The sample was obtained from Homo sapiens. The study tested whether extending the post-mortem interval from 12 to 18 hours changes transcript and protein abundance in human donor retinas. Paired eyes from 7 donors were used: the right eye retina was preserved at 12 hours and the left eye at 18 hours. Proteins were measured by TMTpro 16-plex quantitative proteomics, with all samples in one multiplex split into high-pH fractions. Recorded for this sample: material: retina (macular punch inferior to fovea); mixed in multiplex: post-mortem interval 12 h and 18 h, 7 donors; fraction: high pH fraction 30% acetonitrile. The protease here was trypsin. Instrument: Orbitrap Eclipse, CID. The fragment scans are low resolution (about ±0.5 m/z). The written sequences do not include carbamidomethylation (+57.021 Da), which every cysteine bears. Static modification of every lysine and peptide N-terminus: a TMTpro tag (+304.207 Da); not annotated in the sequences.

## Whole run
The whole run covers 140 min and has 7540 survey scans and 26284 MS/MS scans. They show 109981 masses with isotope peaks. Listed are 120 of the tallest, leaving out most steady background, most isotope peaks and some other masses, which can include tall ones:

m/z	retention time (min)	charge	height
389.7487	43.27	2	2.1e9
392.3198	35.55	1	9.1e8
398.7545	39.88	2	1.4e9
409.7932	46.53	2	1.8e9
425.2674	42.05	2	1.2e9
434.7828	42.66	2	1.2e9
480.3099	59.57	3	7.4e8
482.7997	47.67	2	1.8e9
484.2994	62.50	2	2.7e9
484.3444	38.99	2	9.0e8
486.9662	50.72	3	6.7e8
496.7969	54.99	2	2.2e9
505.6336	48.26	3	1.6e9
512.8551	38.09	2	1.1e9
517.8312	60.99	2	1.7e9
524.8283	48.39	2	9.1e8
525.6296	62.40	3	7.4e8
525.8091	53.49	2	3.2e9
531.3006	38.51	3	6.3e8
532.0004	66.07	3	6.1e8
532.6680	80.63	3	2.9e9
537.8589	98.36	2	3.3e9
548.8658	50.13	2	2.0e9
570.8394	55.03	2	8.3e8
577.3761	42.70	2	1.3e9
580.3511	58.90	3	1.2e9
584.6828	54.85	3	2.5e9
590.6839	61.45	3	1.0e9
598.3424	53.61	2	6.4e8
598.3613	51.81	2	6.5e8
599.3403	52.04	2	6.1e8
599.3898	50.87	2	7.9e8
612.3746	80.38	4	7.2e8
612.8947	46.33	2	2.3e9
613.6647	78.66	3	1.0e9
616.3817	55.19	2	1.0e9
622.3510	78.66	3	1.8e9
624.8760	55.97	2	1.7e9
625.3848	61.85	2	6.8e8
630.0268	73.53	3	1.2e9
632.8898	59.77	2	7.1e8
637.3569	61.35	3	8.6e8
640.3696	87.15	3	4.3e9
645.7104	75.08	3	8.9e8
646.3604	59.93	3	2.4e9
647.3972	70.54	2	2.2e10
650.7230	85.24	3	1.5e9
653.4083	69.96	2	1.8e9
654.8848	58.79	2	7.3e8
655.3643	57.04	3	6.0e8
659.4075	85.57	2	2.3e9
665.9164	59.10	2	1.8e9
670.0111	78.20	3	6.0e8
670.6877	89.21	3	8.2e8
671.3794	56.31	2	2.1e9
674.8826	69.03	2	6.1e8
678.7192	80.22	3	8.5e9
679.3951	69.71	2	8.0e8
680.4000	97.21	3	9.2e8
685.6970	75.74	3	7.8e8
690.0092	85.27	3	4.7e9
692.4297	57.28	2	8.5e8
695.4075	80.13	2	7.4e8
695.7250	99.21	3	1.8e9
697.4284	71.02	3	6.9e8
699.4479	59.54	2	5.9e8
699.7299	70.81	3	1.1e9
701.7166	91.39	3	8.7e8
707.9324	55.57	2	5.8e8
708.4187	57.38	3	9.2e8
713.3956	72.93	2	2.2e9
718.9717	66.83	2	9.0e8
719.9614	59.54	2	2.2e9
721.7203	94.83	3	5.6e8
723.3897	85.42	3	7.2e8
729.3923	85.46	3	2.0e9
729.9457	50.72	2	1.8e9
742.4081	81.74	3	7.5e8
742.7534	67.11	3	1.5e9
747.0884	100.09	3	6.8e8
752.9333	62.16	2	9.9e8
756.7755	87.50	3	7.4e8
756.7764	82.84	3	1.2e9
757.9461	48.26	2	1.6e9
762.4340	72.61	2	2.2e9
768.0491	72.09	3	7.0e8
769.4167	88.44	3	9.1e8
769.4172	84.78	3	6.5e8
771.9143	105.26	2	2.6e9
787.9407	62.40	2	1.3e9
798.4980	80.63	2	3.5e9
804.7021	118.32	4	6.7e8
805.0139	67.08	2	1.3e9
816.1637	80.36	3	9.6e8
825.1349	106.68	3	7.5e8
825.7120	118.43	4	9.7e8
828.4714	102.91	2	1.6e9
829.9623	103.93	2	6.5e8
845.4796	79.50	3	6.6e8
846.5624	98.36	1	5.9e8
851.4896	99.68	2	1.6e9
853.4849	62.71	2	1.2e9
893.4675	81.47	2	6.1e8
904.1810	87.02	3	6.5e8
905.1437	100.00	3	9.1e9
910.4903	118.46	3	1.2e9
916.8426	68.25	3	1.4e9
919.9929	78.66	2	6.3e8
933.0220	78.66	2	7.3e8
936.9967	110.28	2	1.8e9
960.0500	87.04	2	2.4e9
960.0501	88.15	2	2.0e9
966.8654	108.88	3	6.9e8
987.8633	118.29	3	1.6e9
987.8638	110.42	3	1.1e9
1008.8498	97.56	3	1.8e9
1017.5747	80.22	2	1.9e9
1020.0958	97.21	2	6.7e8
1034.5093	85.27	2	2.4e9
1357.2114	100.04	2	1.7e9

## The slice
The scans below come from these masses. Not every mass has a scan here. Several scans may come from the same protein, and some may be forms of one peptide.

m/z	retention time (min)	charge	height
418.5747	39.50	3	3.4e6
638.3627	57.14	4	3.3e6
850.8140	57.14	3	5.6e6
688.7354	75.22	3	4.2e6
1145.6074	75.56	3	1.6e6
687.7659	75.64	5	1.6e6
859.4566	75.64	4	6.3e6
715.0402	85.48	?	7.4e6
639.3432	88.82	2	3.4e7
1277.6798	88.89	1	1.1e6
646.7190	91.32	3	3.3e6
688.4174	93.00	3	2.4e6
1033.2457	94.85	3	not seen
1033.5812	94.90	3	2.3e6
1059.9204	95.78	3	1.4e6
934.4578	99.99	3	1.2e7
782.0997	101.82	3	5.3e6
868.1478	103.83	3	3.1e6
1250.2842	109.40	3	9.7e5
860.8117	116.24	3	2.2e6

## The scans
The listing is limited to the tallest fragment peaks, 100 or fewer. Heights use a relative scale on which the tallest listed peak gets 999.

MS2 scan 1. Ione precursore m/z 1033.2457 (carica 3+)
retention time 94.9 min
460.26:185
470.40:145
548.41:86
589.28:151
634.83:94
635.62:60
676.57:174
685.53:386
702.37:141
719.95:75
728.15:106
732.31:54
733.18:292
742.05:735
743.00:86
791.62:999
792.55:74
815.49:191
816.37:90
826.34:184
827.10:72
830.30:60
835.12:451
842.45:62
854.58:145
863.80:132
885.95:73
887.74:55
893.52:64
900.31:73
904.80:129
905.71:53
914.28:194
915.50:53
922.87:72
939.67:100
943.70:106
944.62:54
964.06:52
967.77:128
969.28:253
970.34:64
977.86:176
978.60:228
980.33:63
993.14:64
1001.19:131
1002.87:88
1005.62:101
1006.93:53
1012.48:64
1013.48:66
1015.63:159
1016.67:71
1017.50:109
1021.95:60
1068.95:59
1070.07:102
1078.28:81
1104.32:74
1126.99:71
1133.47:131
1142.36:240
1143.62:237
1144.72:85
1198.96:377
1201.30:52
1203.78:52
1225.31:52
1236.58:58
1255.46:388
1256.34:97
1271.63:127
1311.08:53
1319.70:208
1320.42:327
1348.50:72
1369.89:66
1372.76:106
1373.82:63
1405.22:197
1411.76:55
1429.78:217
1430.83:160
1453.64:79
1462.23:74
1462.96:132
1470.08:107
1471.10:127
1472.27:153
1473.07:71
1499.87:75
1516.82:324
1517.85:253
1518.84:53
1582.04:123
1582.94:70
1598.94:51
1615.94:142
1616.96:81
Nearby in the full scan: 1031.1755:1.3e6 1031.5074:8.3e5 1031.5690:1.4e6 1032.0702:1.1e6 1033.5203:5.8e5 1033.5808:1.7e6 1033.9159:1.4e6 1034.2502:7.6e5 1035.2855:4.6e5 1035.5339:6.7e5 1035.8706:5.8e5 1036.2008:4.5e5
Sequence: KSDVTETLVSGTQLSQLIEGLDR
Assignment confidence: 99%
Peaks accounted for: 791.62 is b9(2+) | 742.05 is b8(2+) | 835.12 is b10(2+) | 1255.46 is b18(2+) | 685.53 is b7(2+) | 1198.96 is b17(2+) | 1516.82 is y14 | 1517.85 is y14+i | 969.28 is b13-H2O(2+) | 1142.36 is b16(2+) | 1143.62 is y10 | 1429.78 is y13 | 1319.70 is b19(2+) | 914.28 is b12(2+) | 815.49 is y7 | 460.26 is y4 | 1430.83 is y13+i | 589.28 is y5 | 470.40 is b3(2+) | 854.58 is b11-H2O(2+) | 1615.94 is y15 | 702.37 is y6 | 863.80 is b11(2+) | 1271.63 is y11 | 1582.04 is b9 | 1372.76 is y12 | 939.67 is b3 | 634.83 is b6(2+) | 816.37 is y7+i | 1144.72 is y10+i | 1078.28 is b15(2+) | 1616.96 is y15+i | 1462.23 is b22(2+) | 1348.50 is b20(2+) | 1582.94 is b9+i | 1369.89 is b7 | 1012.48 is y9-H2O | 1373.82 is y12+i | 1411.76 is y13-H2O

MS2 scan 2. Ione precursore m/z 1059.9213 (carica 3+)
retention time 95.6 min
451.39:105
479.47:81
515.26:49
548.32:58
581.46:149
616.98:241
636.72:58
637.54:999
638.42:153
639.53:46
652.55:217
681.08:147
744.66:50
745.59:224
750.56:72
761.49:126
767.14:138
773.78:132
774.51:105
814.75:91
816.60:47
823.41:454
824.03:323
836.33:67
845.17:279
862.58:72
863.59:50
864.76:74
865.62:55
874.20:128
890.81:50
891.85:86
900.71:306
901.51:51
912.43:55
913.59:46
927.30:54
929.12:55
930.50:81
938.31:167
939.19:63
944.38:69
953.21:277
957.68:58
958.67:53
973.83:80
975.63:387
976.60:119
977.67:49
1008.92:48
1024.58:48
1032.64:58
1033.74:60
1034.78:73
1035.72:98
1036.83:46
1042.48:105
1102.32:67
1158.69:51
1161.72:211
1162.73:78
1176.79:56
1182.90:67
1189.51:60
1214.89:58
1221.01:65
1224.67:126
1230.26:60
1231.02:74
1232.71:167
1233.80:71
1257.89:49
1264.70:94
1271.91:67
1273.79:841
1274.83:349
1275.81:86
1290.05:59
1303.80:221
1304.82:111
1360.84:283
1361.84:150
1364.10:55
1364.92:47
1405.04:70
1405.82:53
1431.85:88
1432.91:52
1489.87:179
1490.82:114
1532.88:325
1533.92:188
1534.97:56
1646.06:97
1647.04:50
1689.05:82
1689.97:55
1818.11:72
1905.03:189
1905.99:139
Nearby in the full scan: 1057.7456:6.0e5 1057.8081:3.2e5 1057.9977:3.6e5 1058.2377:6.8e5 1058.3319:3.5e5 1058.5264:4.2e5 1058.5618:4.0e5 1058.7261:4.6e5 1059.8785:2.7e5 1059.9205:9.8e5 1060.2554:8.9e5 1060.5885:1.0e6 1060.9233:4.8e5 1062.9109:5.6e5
Sequence: AGQTVTIWAAN(+0.98)AGVTASPPTDLIWK
Assignment confidence: 90%
Peaks accounted for: 637.54 is y2 | 1273.79 is y8 | 823.41 is b14(2+) | 975.63 is b7 | 1274.83 is y8+i | 1532.88 is y11 | 900.71 is b16-H2O(2+) | 1360.84 is y9 | 845.17 is y13(2+) | 953.21 is b17(2+) | 616.98 is b9(2+) | 745.59 is b12(2+) | 1303.80 is b10 | 652.55 is b10(2+) | 1161.72 is b8 | 1905.03 is b17 | 1533.92 is y11+i | 1489.87 is b12 | 938.31 is y15(2+) | 1232.71 is b9 | 638.42 is y2+i | 1361.84 is y9+i | 581.46 is b8(2+) | 681.08 is y9(2+) | 1905.99 is b17+i | 767.14 is y11(2+) | 773.78 is b13(2+) | 874.20 is b15(2+) | 761.49 is b5 | 976.60 is b7+i | 1490.82 is b12+i | 1304.82 is b10+i | 451.39 is y1 | 1646.06 is b14 | 814.75 is b14-H2O(2+) | 1431.85 is y10 | 1689.05 is y13 | 973.83 is y16(2+) | 1162.73 is b8+i | 750.56 is y3 | 862.58 is b6 | 1818.11 is b16 | 1233.80 is b9+i | 1102.32 is y18(2+) | 957.68 is b7-H2O | 1176.79 is y7 | 1689.97 is y13+i | 1432.91 is y10+i | 1647.04 is b14+i | 816.60 is y12(2+)

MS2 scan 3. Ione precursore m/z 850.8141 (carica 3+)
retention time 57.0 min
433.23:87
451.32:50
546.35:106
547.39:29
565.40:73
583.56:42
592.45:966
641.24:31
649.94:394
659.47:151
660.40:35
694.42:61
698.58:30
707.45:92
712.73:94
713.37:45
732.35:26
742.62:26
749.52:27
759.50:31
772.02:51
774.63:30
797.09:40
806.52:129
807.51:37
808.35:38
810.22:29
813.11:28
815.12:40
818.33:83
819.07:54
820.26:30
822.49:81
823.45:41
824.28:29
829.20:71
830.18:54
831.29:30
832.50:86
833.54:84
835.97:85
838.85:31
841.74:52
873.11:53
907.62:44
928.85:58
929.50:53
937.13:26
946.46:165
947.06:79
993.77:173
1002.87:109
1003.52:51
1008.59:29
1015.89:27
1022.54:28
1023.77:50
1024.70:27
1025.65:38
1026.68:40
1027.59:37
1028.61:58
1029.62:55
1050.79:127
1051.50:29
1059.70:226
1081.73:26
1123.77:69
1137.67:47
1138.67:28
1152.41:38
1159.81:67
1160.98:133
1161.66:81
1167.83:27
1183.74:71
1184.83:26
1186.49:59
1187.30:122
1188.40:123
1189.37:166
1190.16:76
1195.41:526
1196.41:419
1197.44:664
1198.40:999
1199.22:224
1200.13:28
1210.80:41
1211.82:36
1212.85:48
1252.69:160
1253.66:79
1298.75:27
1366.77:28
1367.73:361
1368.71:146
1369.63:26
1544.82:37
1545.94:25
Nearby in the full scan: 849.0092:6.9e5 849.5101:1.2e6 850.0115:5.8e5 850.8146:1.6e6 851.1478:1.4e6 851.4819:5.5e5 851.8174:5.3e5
Sequence: QLIFTTEDN(+0.98)GKENK
Assignment confidence: 99%
Peaks accounted for: 592.45 is y5(2+) | 649.94 is y6(2+) | 1367.73 is b9 | 1059.70 is y13(2+) | 993.77 is b12(2+) | 946.46 is y11(2+) | 1252.69 is b8 | 659.47 is b3 | 1368.71 is b9+i | 806.52 is b4 | 1050.79 is b13(2+) or y13-H2O(2+) | 1002.87 is y12(2+) | 546.35 is b2 | 712.73 is b10(2+) | 707.45 is y7(2+) | 433.23 is b1 | 822.49 is y9(2+) | 1253.66 is b8+i | 565.40 is y2 | 1183.74 is y5 | 694.42 is y3 | 873.11 is y10(2+) | 772.02 is y8(2+) | 451.32 is y1 | 1137.67 is b7 | 907.62 is b5 | 807.51 is b4+i | 660.40 is b3+i | 1008.59 is b6 | 1138.67 is b7+i | 1298.75 is y6 | 1184.83 is y5+i

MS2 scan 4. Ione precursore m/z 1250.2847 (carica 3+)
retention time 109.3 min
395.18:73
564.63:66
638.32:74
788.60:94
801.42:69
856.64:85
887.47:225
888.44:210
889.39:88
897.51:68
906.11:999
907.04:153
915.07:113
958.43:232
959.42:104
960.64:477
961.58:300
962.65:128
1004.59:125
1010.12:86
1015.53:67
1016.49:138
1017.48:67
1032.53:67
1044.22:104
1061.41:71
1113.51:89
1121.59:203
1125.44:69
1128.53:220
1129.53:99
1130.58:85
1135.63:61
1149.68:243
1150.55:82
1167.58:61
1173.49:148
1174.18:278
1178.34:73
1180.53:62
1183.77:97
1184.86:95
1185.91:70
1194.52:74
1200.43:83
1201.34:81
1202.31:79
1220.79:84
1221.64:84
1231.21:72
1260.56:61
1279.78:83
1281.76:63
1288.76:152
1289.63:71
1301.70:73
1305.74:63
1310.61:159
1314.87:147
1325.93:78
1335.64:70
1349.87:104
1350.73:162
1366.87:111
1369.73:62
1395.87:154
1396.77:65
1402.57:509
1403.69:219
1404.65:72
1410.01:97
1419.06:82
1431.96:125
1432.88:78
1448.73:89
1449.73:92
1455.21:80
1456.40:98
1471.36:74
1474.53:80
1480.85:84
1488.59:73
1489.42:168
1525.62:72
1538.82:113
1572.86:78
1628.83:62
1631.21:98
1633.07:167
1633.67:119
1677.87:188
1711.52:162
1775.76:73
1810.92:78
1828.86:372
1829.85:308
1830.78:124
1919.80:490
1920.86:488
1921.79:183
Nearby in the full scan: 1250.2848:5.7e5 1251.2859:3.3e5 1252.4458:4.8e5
Sequence: GSPELVAGLCNPETVPTDFAQMLQSYTAAGYR as its M+1 isotope
Assignment confidence: 90%
Peaks accounted for: 1402.57 is b11 | 1919.80 is y17 | 1920.86 is y17+i | 960.64 is y17(2+) | 1828.86 is b15 | 1829.85 is b15+i | 958.43 is b7 | 887.47 is b6 | 1128.53 is b9 | 1403.69 is b11+i | 1310.61 is y23(2+) or b22(2+) | 1395.87 is y25(2+) | 1173.49 is y21(2+) | 1016.49 is y9 | 915.07 is b15(2+) | 1366.87 is b23(2+) or y24(2+) | 959.42 is b7+i | 1010.12 is y18(2+) | 1480.85 is y27(2+) | 1474.53 is b25(2+) | 1810.92 is b15-H2O | 638.32 is y6 | 395.18 is y3 | 1125.44 is y20(2+) | 801.42 is y7 | 1015.53 is b8 | 1017.48 is y9+i | 1628.83 is b13 | 1180.53 is b20(2+) | 1260.56 is y11

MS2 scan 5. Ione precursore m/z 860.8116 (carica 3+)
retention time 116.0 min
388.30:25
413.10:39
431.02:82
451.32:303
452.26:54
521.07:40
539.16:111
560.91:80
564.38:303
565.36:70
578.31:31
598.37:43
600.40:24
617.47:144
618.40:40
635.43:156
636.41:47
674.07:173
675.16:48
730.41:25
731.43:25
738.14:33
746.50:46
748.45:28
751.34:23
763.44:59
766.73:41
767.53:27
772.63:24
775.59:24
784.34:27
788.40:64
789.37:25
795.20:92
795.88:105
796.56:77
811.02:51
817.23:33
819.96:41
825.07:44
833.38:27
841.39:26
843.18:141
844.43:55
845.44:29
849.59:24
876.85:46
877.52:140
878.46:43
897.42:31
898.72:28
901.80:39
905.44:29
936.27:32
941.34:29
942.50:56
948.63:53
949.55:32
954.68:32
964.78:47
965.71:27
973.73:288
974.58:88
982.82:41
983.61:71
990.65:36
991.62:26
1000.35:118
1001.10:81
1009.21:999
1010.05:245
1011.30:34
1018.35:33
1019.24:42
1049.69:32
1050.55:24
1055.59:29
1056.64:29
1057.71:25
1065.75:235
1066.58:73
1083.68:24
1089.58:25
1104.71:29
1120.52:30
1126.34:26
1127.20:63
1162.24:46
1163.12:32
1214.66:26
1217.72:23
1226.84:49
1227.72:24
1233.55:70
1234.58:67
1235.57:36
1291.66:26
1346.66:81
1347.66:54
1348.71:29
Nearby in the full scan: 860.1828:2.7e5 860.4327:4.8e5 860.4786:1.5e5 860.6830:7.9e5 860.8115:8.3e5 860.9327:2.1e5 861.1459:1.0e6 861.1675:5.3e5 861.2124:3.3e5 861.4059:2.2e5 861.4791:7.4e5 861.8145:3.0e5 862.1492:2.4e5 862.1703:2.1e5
Sequence: ALN(+0.98)ALCDGLIDELNQALK
Assignment confidence: 90%
Peaks accounted for: 1009.21 is b16(2+) | 451.32 is y1 | 564.38 is y2 | 973.73 is b15(2+) | 1065.75 is b17(2+) | 674.07 is b10(2+) | 635.43 is y3 | 617.47 is b9(2+) or y3-H2O | 877.52 is y5 | 795.88 is b12(2+) | 1346.66 is b10 | 1233.55 is b9 | 565.36 is y2+i | 788.40 is b5 | 763.44 is y4 | 452.26 is y1+i | 636.41 is y3+i | 746.50 is y4-NH3 | 878.46 is y5+i | 990.65 is y6 | 1120.52 is b8 | 991.62 is y6+i | 789.37 is b5+i

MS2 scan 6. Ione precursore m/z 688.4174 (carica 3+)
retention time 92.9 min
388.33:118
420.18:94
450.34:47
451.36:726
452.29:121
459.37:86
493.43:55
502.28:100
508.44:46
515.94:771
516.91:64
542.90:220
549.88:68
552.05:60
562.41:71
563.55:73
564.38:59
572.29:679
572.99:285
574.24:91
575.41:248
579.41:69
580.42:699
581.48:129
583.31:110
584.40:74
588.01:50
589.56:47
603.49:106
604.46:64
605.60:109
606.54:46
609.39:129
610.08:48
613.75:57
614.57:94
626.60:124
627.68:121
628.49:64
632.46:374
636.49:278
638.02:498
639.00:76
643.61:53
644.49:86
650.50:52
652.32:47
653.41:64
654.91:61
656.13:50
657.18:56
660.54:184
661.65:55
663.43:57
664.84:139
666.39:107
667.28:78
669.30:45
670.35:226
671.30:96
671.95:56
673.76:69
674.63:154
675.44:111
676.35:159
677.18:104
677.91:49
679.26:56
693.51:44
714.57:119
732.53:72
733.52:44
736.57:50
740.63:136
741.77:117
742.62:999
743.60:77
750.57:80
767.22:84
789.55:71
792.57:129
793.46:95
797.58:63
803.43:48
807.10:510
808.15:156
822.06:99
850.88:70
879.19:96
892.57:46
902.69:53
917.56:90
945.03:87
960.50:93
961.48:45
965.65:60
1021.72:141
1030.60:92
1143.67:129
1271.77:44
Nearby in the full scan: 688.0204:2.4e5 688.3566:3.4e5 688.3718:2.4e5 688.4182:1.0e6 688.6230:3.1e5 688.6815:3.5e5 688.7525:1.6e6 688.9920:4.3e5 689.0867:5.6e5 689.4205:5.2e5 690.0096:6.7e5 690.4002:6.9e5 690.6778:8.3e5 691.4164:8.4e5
Sequence: GQLEANLLQVLEK
Assignment confidence: 99%
Peaks accounted for: 742.62 is b11(2+) | 515.94 is b7(2+) | 451.36 is y1 | 580.42 is y2 | 572.29 is b8(2+) | 807.10 is b12(2+) | 636.49 is b9(2+) | 575.41 is a3 | 792.57 is y4 | 1143.67 is b8 | 581.48 is y2+i | 452.29 is y1+i | 666.39 is y9(2+) | 603.49 is b3 | 1030.60 is b7 | 574.24 is y7(2+) | 917.56 is b6 | 459.37 is b6(2+) | 732.53 is b4 | 562.41 is y2-H2O | 902.69 is y5-H2O | 803.43 is b5 | 693.51 is y3 | 1271.77 is b9

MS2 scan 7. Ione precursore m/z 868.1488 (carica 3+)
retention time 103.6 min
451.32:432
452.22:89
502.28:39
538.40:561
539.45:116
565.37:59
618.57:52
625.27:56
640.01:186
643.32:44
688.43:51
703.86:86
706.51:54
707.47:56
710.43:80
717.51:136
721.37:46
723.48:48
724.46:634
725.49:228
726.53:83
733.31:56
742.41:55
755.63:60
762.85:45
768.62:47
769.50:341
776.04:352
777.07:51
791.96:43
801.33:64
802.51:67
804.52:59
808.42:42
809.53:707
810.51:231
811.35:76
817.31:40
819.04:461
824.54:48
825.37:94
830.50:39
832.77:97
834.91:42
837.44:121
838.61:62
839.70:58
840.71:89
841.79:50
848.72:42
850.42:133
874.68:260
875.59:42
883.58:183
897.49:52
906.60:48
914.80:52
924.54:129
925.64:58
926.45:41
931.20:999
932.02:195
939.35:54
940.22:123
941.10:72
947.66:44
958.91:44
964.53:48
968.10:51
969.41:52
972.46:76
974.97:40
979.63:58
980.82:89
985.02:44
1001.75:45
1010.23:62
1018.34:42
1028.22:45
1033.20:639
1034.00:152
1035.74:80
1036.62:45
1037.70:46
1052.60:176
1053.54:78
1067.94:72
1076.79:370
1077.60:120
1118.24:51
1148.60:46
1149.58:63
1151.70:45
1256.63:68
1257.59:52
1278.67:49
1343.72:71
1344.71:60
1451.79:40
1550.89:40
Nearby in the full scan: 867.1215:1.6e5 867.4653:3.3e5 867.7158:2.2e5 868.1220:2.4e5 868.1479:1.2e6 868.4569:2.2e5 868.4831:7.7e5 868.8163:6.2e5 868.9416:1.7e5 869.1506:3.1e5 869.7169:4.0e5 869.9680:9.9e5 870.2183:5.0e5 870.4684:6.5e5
Sequence: EYLVPELSSEVQSLWSK
Assignment confidence: 99%
Peaks accounted for: 931.20 is b14-H2O(2+) | 809.53 is b4 | 1033.20 is b15(2+) | 724.46 is y3 | 538.40 is y2 | 451.32 is y1 | 1076.79 is b16(2+) | 776.04 is b11(2+) | 874.68 is b13-H2O(2+) | 810.51 is b4+i | 725.49 is y3+i | 883.58 is b13(2+) | 1052.60 is y6 | 717.51 is b10-H2O(2+) | 924.54 is y5 | 940.22 is b14(2+) | 837.44 is y4 | 539.45 is y2+i | 452.22 is y1+i | 710.43 is b3 | 1053.54 is y6+i | 838.61 is y4+i | 925.64 is y5+i | 897.49 is y13(2+) | 1148.60 is b7 | 1151.70 is y7 | 1451.79 is b10

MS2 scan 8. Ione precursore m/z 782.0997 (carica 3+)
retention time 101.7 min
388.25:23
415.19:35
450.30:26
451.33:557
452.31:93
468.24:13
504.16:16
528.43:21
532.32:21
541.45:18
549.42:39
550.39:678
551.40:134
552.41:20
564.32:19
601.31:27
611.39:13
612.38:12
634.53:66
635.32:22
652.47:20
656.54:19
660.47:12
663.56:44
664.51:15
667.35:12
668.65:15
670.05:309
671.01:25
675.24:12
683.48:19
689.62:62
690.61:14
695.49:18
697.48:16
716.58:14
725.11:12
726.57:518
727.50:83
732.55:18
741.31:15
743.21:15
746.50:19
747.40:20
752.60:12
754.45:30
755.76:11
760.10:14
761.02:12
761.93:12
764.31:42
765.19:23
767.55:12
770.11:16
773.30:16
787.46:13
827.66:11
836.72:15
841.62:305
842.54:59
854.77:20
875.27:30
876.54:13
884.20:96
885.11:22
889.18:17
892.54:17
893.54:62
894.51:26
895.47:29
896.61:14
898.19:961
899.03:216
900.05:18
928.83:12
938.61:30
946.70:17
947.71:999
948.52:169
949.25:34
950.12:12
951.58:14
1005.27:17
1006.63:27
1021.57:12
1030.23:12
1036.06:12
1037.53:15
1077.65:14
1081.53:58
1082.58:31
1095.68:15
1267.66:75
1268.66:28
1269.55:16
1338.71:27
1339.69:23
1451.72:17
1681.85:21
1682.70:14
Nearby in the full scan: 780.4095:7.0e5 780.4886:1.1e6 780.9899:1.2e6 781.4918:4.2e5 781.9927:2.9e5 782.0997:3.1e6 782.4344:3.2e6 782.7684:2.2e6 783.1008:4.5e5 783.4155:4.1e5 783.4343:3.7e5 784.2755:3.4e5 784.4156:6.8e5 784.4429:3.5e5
Sequence: YLADQWWAIDDIVK
Assignment confidence: 99%
Peaks accounted for: 947.71 is b13(2+) | 898.19 is b12(2+) | 550.39 is y2 | 451.33 is y1 | 726.57 is b9(2+) | 670.05 is b8(2+) | 841.62 is b11(2+) | 551.40 is y2+i | 452.31 is y1+i | 1267.66 is b7 | 893.54 is y5 | 1081.53 is b6 | 663.56 is y3 | 1082.58 is b6+i | 938.61 is b13-H2O(2+) | 895.47 is b5 | 1268.66 is b7+i | 1006.63 is y6 | 1338.71 is b8 | 894.51 is y5+i | 1339.69 is b8+i | 1681.85 is b11 | 652.47 is b3 | 664.51 is y3+i | 896.61 is b5+i | 1682.70 is b11+i

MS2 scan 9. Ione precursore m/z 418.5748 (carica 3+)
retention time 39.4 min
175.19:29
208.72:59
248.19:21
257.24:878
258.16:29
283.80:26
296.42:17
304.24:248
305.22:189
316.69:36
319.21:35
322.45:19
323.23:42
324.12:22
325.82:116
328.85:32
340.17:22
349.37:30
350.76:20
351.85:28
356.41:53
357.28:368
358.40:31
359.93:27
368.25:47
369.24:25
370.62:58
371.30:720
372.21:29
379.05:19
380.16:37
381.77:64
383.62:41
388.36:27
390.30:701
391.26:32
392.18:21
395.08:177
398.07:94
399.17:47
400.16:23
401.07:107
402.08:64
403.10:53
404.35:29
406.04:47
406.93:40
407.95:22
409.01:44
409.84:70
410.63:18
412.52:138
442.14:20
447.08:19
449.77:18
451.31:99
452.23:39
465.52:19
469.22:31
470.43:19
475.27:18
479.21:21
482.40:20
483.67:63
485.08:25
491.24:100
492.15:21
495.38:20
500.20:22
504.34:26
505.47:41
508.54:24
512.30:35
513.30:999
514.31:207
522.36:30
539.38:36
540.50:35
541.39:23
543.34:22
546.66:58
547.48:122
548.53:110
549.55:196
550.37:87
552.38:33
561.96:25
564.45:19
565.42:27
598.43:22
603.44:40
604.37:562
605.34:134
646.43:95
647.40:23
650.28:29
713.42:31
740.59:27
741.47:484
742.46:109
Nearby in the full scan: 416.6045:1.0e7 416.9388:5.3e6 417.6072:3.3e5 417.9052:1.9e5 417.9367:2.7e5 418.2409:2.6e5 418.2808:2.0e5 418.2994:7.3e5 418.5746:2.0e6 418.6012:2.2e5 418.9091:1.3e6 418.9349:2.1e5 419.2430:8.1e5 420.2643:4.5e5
Sequence: WIHPPSGR
Assignment confidence: 98%
Peaks accounted for: 513.30 is y5 | 257.24 is y5(2+) | 371.30 is b3(2+) | 604.37 is b2 | 741.47 is b3 | 514.31 is y5+i | 605.34 is b2+i | 325.82 is y6(2+) | 742.46 is b3+i | 491.24 is b1 | 319.21 is y3 | 175.19 is y1 | 650.28 is y6 | 492.15 is b1+i

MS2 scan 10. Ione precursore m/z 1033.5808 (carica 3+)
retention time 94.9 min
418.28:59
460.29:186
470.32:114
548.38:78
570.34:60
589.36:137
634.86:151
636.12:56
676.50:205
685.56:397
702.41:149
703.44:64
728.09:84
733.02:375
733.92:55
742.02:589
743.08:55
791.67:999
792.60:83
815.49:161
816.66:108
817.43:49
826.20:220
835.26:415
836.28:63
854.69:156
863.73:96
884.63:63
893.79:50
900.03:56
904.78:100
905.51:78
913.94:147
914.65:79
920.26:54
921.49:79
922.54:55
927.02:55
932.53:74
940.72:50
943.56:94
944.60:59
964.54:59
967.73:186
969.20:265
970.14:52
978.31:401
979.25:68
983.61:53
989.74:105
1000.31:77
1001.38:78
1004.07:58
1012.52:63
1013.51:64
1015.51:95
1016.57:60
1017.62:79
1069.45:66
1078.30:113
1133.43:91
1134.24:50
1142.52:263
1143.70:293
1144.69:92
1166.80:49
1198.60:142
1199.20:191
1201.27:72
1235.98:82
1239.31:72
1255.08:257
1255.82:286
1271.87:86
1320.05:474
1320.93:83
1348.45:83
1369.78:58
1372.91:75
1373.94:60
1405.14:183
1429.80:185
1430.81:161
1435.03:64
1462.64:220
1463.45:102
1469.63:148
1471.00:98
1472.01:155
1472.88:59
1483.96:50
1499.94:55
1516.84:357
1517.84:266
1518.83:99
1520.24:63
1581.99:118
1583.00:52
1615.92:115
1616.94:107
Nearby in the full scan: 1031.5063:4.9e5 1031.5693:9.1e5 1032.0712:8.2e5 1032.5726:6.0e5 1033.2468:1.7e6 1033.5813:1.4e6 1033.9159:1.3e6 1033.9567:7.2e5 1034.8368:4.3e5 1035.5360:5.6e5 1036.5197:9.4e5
Sequence: KSDVTETLVSGTQLSQLIEGLDR as its M+1 isotope
Assignment confidence: 99%
Peaks accounted for: 791.67 is b9(2+) | 742.02 is b8(2+) | 1320.05 is b19(2+) | 835.26 is b10(2+) | 978.31 is b13(2+) | 685.56 is b7(2+) | 1516.84 is y14 | 1143.70 is y10 | 1517.84 is y14+i | 969.20 is b13-H2O(2+) | 1142.52 is b16(2+) | 1462.64 is b22(2+) | 460.29 is y4 | 1429.80 is y13 | 1405.14 is b21(2+) | 1430.81 is y13+i | 815.49 is y7 | 854.69 is b11-H2O(2+) | 634.86 is b6(2+) | 702.41 is y6 | 913.94 is b12(2+) | 1198.60 is b17(2+) | 589.36 is y5 | 1581.99 is b9 | 1615.92 is y15 | 470.32 is b3(2+) | 1078.30 is b15(2+) | 816.66 is y7+i | 1616.94 is y15+i | 863.73 is b11(2+) | 943.56 is y8 | 1144.69 is y10+i | 1271.87 is y11 | 1348.45 is b20(2+) | 1372.91 is y12 | 1013.51 is y9-NH3 | 703.44 is y6+i | 1012.52 is y9-H2O | 1373.94 is y12+i | 570.34 is b5(2+) | 944.60 is y8+i | 1369.78 is b7 | 1583.00 is b9+i

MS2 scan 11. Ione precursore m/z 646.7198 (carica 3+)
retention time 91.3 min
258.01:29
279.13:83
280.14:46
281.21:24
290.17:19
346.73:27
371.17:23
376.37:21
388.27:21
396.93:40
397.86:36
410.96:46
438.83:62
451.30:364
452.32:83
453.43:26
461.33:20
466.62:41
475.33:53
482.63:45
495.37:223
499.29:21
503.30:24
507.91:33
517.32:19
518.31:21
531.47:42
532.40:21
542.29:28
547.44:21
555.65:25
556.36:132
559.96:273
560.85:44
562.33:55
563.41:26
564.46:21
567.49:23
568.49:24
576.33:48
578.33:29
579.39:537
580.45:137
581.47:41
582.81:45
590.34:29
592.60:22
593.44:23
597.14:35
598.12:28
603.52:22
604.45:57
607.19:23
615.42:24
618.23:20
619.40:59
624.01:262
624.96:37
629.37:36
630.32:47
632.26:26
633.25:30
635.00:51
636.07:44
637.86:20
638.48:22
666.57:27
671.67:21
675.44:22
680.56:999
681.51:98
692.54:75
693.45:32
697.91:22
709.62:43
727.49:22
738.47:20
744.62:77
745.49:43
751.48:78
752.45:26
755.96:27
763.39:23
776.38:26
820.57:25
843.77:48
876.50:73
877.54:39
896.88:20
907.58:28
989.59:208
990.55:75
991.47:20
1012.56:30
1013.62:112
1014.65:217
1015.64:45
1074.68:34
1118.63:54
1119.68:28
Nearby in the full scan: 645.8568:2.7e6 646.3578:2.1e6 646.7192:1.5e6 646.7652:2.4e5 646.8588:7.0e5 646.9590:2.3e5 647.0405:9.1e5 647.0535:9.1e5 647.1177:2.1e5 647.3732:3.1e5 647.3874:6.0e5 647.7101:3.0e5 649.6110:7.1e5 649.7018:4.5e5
Sequence: ELSELIEQLQK
Assignment confidence: 99%
Peaks accounted for: 680.56 is b9(2+) | 579.39 is y2 | 451.30 is y1 | 559.96 is b7(2+) | 624.01 is b8(2+) | 495.37 is b6(2+) | 989.59 is b6 | 580.45 is y2+i | 452.32 is y1+i | 692.54 is y3 | 990.55 is b6+i | 876.50 is b5 | 1118.63 is b7 | 475.33 is y5(2+) | 877.54 is b5+i | 693.45 is y3+i | 1119.68 is b7+i | 820.57 is y4 | 763.39 is b4 | 547.44 is b2

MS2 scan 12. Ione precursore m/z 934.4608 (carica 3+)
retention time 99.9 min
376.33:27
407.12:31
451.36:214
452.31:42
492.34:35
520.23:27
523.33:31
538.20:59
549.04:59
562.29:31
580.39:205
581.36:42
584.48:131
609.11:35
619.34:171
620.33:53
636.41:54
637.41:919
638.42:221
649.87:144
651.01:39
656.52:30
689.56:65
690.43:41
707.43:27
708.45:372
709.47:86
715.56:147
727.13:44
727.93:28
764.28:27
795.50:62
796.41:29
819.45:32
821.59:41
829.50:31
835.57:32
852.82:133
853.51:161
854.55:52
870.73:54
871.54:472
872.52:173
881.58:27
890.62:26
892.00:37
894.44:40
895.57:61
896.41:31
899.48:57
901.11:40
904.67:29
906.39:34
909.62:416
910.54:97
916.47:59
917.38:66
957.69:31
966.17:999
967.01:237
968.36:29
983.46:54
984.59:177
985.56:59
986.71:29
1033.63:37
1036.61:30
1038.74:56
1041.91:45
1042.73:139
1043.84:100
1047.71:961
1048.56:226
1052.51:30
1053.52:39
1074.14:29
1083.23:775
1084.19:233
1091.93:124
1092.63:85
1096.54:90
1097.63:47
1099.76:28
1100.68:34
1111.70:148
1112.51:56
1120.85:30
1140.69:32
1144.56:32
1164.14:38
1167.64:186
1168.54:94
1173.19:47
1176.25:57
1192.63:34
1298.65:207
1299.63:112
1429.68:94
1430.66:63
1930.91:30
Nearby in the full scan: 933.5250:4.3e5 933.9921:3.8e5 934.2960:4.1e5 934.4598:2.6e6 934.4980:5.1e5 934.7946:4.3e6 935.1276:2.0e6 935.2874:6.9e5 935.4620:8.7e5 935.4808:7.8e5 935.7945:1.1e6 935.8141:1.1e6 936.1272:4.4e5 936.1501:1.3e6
Sequence: AFGGGCELAMMCDIIYAGEK
Assignment confidence: 99%
Peaks accounted for: 966.17 is b15(2+) | 1047.71 is b16(2+) | 637.41 is y3 or b4 | 1083.23 is y16(2+) or b17(2+) | 871.54 is y5 | 909.62 is b14(2+) | 708.45 is y4 | 451.36 is y1 | 1298.65 is b10 | 580.39 is y2 or b3 | 1167.64 is b9 | 984.59 is y6 | 872.52 is y5+i | 619.34 is b4-H2O or y3-H2O | 853.51 is y12(2+) or y5-H2O | 1111.70 is y17(2+) or b18(2+) | 715.56 is b11(2+) | 649.87 is b10(2+) | 852.82 is b13(2+) | 584.48 is b9(2+) | 1299.63 is b10+i | 1429.68 is b11 | 1168.54 is b9+i | 1096.54 is b8 | 709.47 is y4+i | 1430.66 is b11+i | 795.50 is b12(2+) | 985.56 is y6+i | 1176.25 is b19(2+) | 983.46 is b7 | 452.31 is y1+i | 523.33 is b2 | 1930.91 is b15 | 376.33 is b1

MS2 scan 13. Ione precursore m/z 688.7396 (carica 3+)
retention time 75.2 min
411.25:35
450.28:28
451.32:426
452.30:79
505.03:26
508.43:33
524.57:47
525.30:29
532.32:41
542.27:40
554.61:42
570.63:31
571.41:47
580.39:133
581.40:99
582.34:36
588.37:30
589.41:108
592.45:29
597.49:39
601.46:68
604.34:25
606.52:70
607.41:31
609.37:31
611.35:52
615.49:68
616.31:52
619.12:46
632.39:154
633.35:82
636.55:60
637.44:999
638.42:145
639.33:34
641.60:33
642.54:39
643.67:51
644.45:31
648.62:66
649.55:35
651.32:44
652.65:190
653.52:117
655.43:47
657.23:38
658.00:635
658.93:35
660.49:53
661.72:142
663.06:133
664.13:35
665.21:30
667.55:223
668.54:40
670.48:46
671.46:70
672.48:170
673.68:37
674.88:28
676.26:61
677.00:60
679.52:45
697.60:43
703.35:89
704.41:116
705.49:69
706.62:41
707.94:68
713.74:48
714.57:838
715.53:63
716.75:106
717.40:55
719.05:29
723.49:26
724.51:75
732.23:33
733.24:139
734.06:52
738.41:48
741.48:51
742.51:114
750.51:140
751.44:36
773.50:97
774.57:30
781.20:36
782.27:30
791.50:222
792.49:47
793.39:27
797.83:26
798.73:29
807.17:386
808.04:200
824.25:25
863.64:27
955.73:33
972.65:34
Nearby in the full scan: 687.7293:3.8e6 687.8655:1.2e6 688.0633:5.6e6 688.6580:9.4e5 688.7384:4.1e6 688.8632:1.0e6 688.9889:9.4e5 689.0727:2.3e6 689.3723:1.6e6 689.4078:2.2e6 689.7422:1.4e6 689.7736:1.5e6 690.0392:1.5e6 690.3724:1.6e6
Compared with scan 2, the neutral mass is about 1113.55 Da lighter. Recurring here: scan 2's y1, y2 and y3. Shifted by that mass: that scan's b14 to 532.32 (b3 here), b16 to 704.41 (b5 here), b17 to 791.50 (b6 here).
Sequence: AGVTASPPTDLIWK
Assignment confidence: 99%
Peaks accounted for: 637.44 is y2 | 714.57 is b12(2+) | 658.00 is b11(2+) | 451.32 is y1 | 791.50 is b6 | 638.42 is y2+i | 750.51 is y3 | 704.41 is b5 | 716.75 is y10(2+) | 773.50 is b6-H2O | 452.30 is y1+i | 705.49 is b5+i | 792.49 is b6+i | 532.32 is b3 | 751.44 is y3+i | 774.57 is b6-H2O+i | 863.64 is y4

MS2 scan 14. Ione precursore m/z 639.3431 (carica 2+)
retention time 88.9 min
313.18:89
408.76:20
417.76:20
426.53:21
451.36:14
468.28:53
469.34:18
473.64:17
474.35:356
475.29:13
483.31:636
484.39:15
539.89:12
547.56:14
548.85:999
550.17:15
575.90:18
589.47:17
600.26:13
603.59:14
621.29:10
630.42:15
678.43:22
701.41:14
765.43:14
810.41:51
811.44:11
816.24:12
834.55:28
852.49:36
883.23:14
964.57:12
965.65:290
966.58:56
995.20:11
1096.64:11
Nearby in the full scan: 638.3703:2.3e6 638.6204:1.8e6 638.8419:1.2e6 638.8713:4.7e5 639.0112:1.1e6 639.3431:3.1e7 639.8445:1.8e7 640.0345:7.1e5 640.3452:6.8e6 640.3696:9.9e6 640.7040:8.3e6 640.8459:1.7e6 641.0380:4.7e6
Sequence: YPLSSLMY
Assignment confidence: 99%
Peaks accounted for: 965.65 is b6 | 313.18 is y2 | 966.58 is b6+i | 468.28 is b1 | 810.41 is y7 | 852.49 is b5 | 834.55 is b5-H2O | 678.43 is b3 | 469.34 is b1+i | 765.43 is b4 | 1096.64 is b7 | 811.44 is y7+i

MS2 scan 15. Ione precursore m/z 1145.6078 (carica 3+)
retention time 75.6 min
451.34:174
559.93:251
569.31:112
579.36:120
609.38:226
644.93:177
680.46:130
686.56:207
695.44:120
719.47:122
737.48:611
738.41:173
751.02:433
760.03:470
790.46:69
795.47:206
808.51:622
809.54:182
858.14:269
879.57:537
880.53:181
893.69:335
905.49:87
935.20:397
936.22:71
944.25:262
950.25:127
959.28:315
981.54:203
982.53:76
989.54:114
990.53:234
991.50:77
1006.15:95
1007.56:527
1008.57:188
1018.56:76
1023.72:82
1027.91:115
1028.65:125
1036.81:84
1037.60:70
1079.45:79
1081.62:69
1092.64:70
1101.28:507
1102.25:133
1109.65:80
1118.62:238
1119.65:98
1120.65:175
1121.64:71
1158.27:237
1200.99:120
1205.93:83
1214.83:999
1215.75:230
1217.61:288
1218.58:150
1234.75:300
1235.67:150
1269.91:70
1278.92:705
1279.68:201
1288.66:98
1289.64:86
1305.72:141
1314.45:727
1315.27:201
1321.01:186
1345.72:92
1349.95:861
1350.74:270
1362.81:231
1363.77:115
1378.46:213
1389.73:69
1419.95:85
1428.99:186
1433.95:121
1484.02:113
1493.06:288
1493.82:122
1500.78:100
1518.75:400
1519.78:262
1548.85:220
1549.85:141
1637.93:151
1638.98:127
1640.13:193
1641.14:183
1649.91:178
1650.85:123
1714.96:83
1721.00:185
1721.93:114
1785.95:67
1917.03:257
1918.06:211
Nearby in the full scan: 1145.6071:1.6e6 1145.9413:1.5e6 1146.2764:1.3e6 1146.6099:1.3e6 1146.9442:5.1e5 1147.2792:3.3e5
Sequence: TYPEWHVATEPVATWQNIQAAGTQK
Assignment confidence: 99%
Peaks accounted for: 1214.83 is b18(2+) | 1349.95 is b21(2+) | 1314.45 is b20(2+) | 1278.92 is b19(2+) | 808.51 is y5 | 737.48 is y4 | 879.57 is y6 | 1007.56 is y7 | 1101.28 is b16(2+) | 760.03 is b10(2+) | 1518.75 is b10 | 935.20 is b14-H2O(2+) | 893.69 is b13(2+) | 959.28 is y15(2+) | 1234.75 is y9 | 1217.61 is b7 | 1493.06 is b24(2+) | 858.14 is b12(2+) | 1519.78 is b10+i | 944.25 is b14(2+) | 1917.03 is y15 | 559.93 is b6(2+) | 1118.62 is b6 | 1158.27 is b17(2+) | 990.53 is y7-NH3 | 1362.81 is y10 | 609.38 is b7(2+) | 1548.85 is y11 | 1378.46 is b22(2+) | 1918.06 is y15+i | 795.47 is b4 | 981.54 is b5 | 1008.57 is y7+i | 1321.01 is y21(2+) | 1428.99 is b23(2+) | 1721.00 is y13 | 809.54 is y5+i | 880.53 is y6+i | 1649.91 is y12 | 644.93 is b8(2+) | 1120.65 is y8 | 451.34 is y1 | 738.41 is y4+i | 1235.67 is y9+i | 1218.58 is b7+i | 1549.85 is y11+i | 680.46 is y3 | 1650.85 is y12+i | 719.47 is y4-H2O | 1433.95 is y23(2+) | 579.36 is y2 | 695.44 is b9(2+) | 1363.77 is y10+i | 1721.93 is y13+i | 989.54 is y7-H2O | 569.31 is b2 | 1500.78 is b10-H2O | 1288.66 is b8 | 1119.65 is b6+i | 1345.72 is y10-NH3 | 1289.64 is b8+i | 1419.95 is b23-H2O(2+) | 1714.96 is b12 | 1023.72 is y16(2+) | 1109.65 is y18(2+) | 991.50 is y7-NH3+i | 982.53 is b5+i | 1121.64 is y8+i | 1269.91 is b19-H2O(2+) | 790.46 is y5-H2O | 1389.73 is b9 | 1785.95 is b13

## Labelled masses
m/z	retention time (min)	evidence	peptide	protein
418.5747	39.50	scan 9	WIHPPSGR	AK4
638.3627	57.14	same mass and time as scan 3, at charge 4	QLIFTTEDN(+0.98)GKENK	TSNAX
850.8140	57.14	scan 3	QLIFTTEDN(+0.98)GKENK	TSNAX
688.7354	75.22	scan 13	AGVTASPPTDLIWK	LMNB1
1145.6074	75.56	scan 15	TYPEWHVATEPVATWQNIQAAGTQK	DGUOK
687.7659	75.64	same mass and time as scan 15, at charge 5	TYPEWHVATEPVATWQNIQAAGTQK	DGUOK
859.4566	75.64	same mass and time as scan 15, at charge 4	TYPEWHVATEPVATWQNIQAAGTQK	DGUOK
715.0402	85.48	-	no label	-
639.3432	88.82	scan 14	YPLSSLMY	FAM169A
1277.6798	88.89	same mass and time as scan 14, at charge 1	YPLSSLMY	FAM169A
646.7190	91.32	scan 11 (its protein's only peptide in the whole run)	ELSELIEQLQK	PPL (rests on one peptide)
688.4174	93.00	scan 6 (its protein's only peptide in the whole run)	GQLEANLLQVLEK	KRT80 (or a close relative), a contaminant (rests on one peptide)
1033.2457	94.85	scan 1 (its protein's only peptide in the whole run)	KSDVTETLVSGTQLSQLIEGLDR	NEO1 (rests on one peptide)
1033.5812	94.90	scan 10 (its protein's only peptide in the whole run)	KSDVTETLVSGTQLSQLIEGLDR as its M+1 isotope	NEO1 (rests on one peptide)
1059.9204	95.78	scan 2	AGQTVTIWAAN(+0.98)AGVTASPPTDLIWK	LMNB1
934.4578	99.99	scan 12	AFGGGCELAMMCDIIYAGEK	ECHS1
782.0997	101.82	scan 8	YLADQWWAIDDIVK	FAM169A
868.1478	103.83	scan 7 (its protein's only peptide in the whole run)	EYLVPELSSEVQSLWSK	QRSL1 (rests on one peptide)
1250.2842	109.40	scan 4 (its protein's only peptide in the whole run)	GSPELVAGLCNPETVPTDFAQMLQSYTAAGYR as its M+1 isotope	ATP13A2 (rests on one peptide)
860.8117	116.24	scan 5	ALN(+0.98)ALCDGLIDELNQALK	ECHS1

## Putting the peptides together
- Scans 2 and 13: 2 peptides of Lamin-B1 (LMNB1, P20700). These scans cover residues 492-516 of its 586 residues.
- Scans 5 and 12: 2 peptides of Enoyl-CoA hydratase, mitochondrial (ECHS1, P30084). These scans cover residues 57-74 and 138-157 of its 290 residues.
- Scans 8 and 14: 2 peptides of Soluble lamin-associated protein of 75 kDa (FAM169A, Q9Y6X4). These scans cover residues 82-95 and 215-222 of its 670 residues.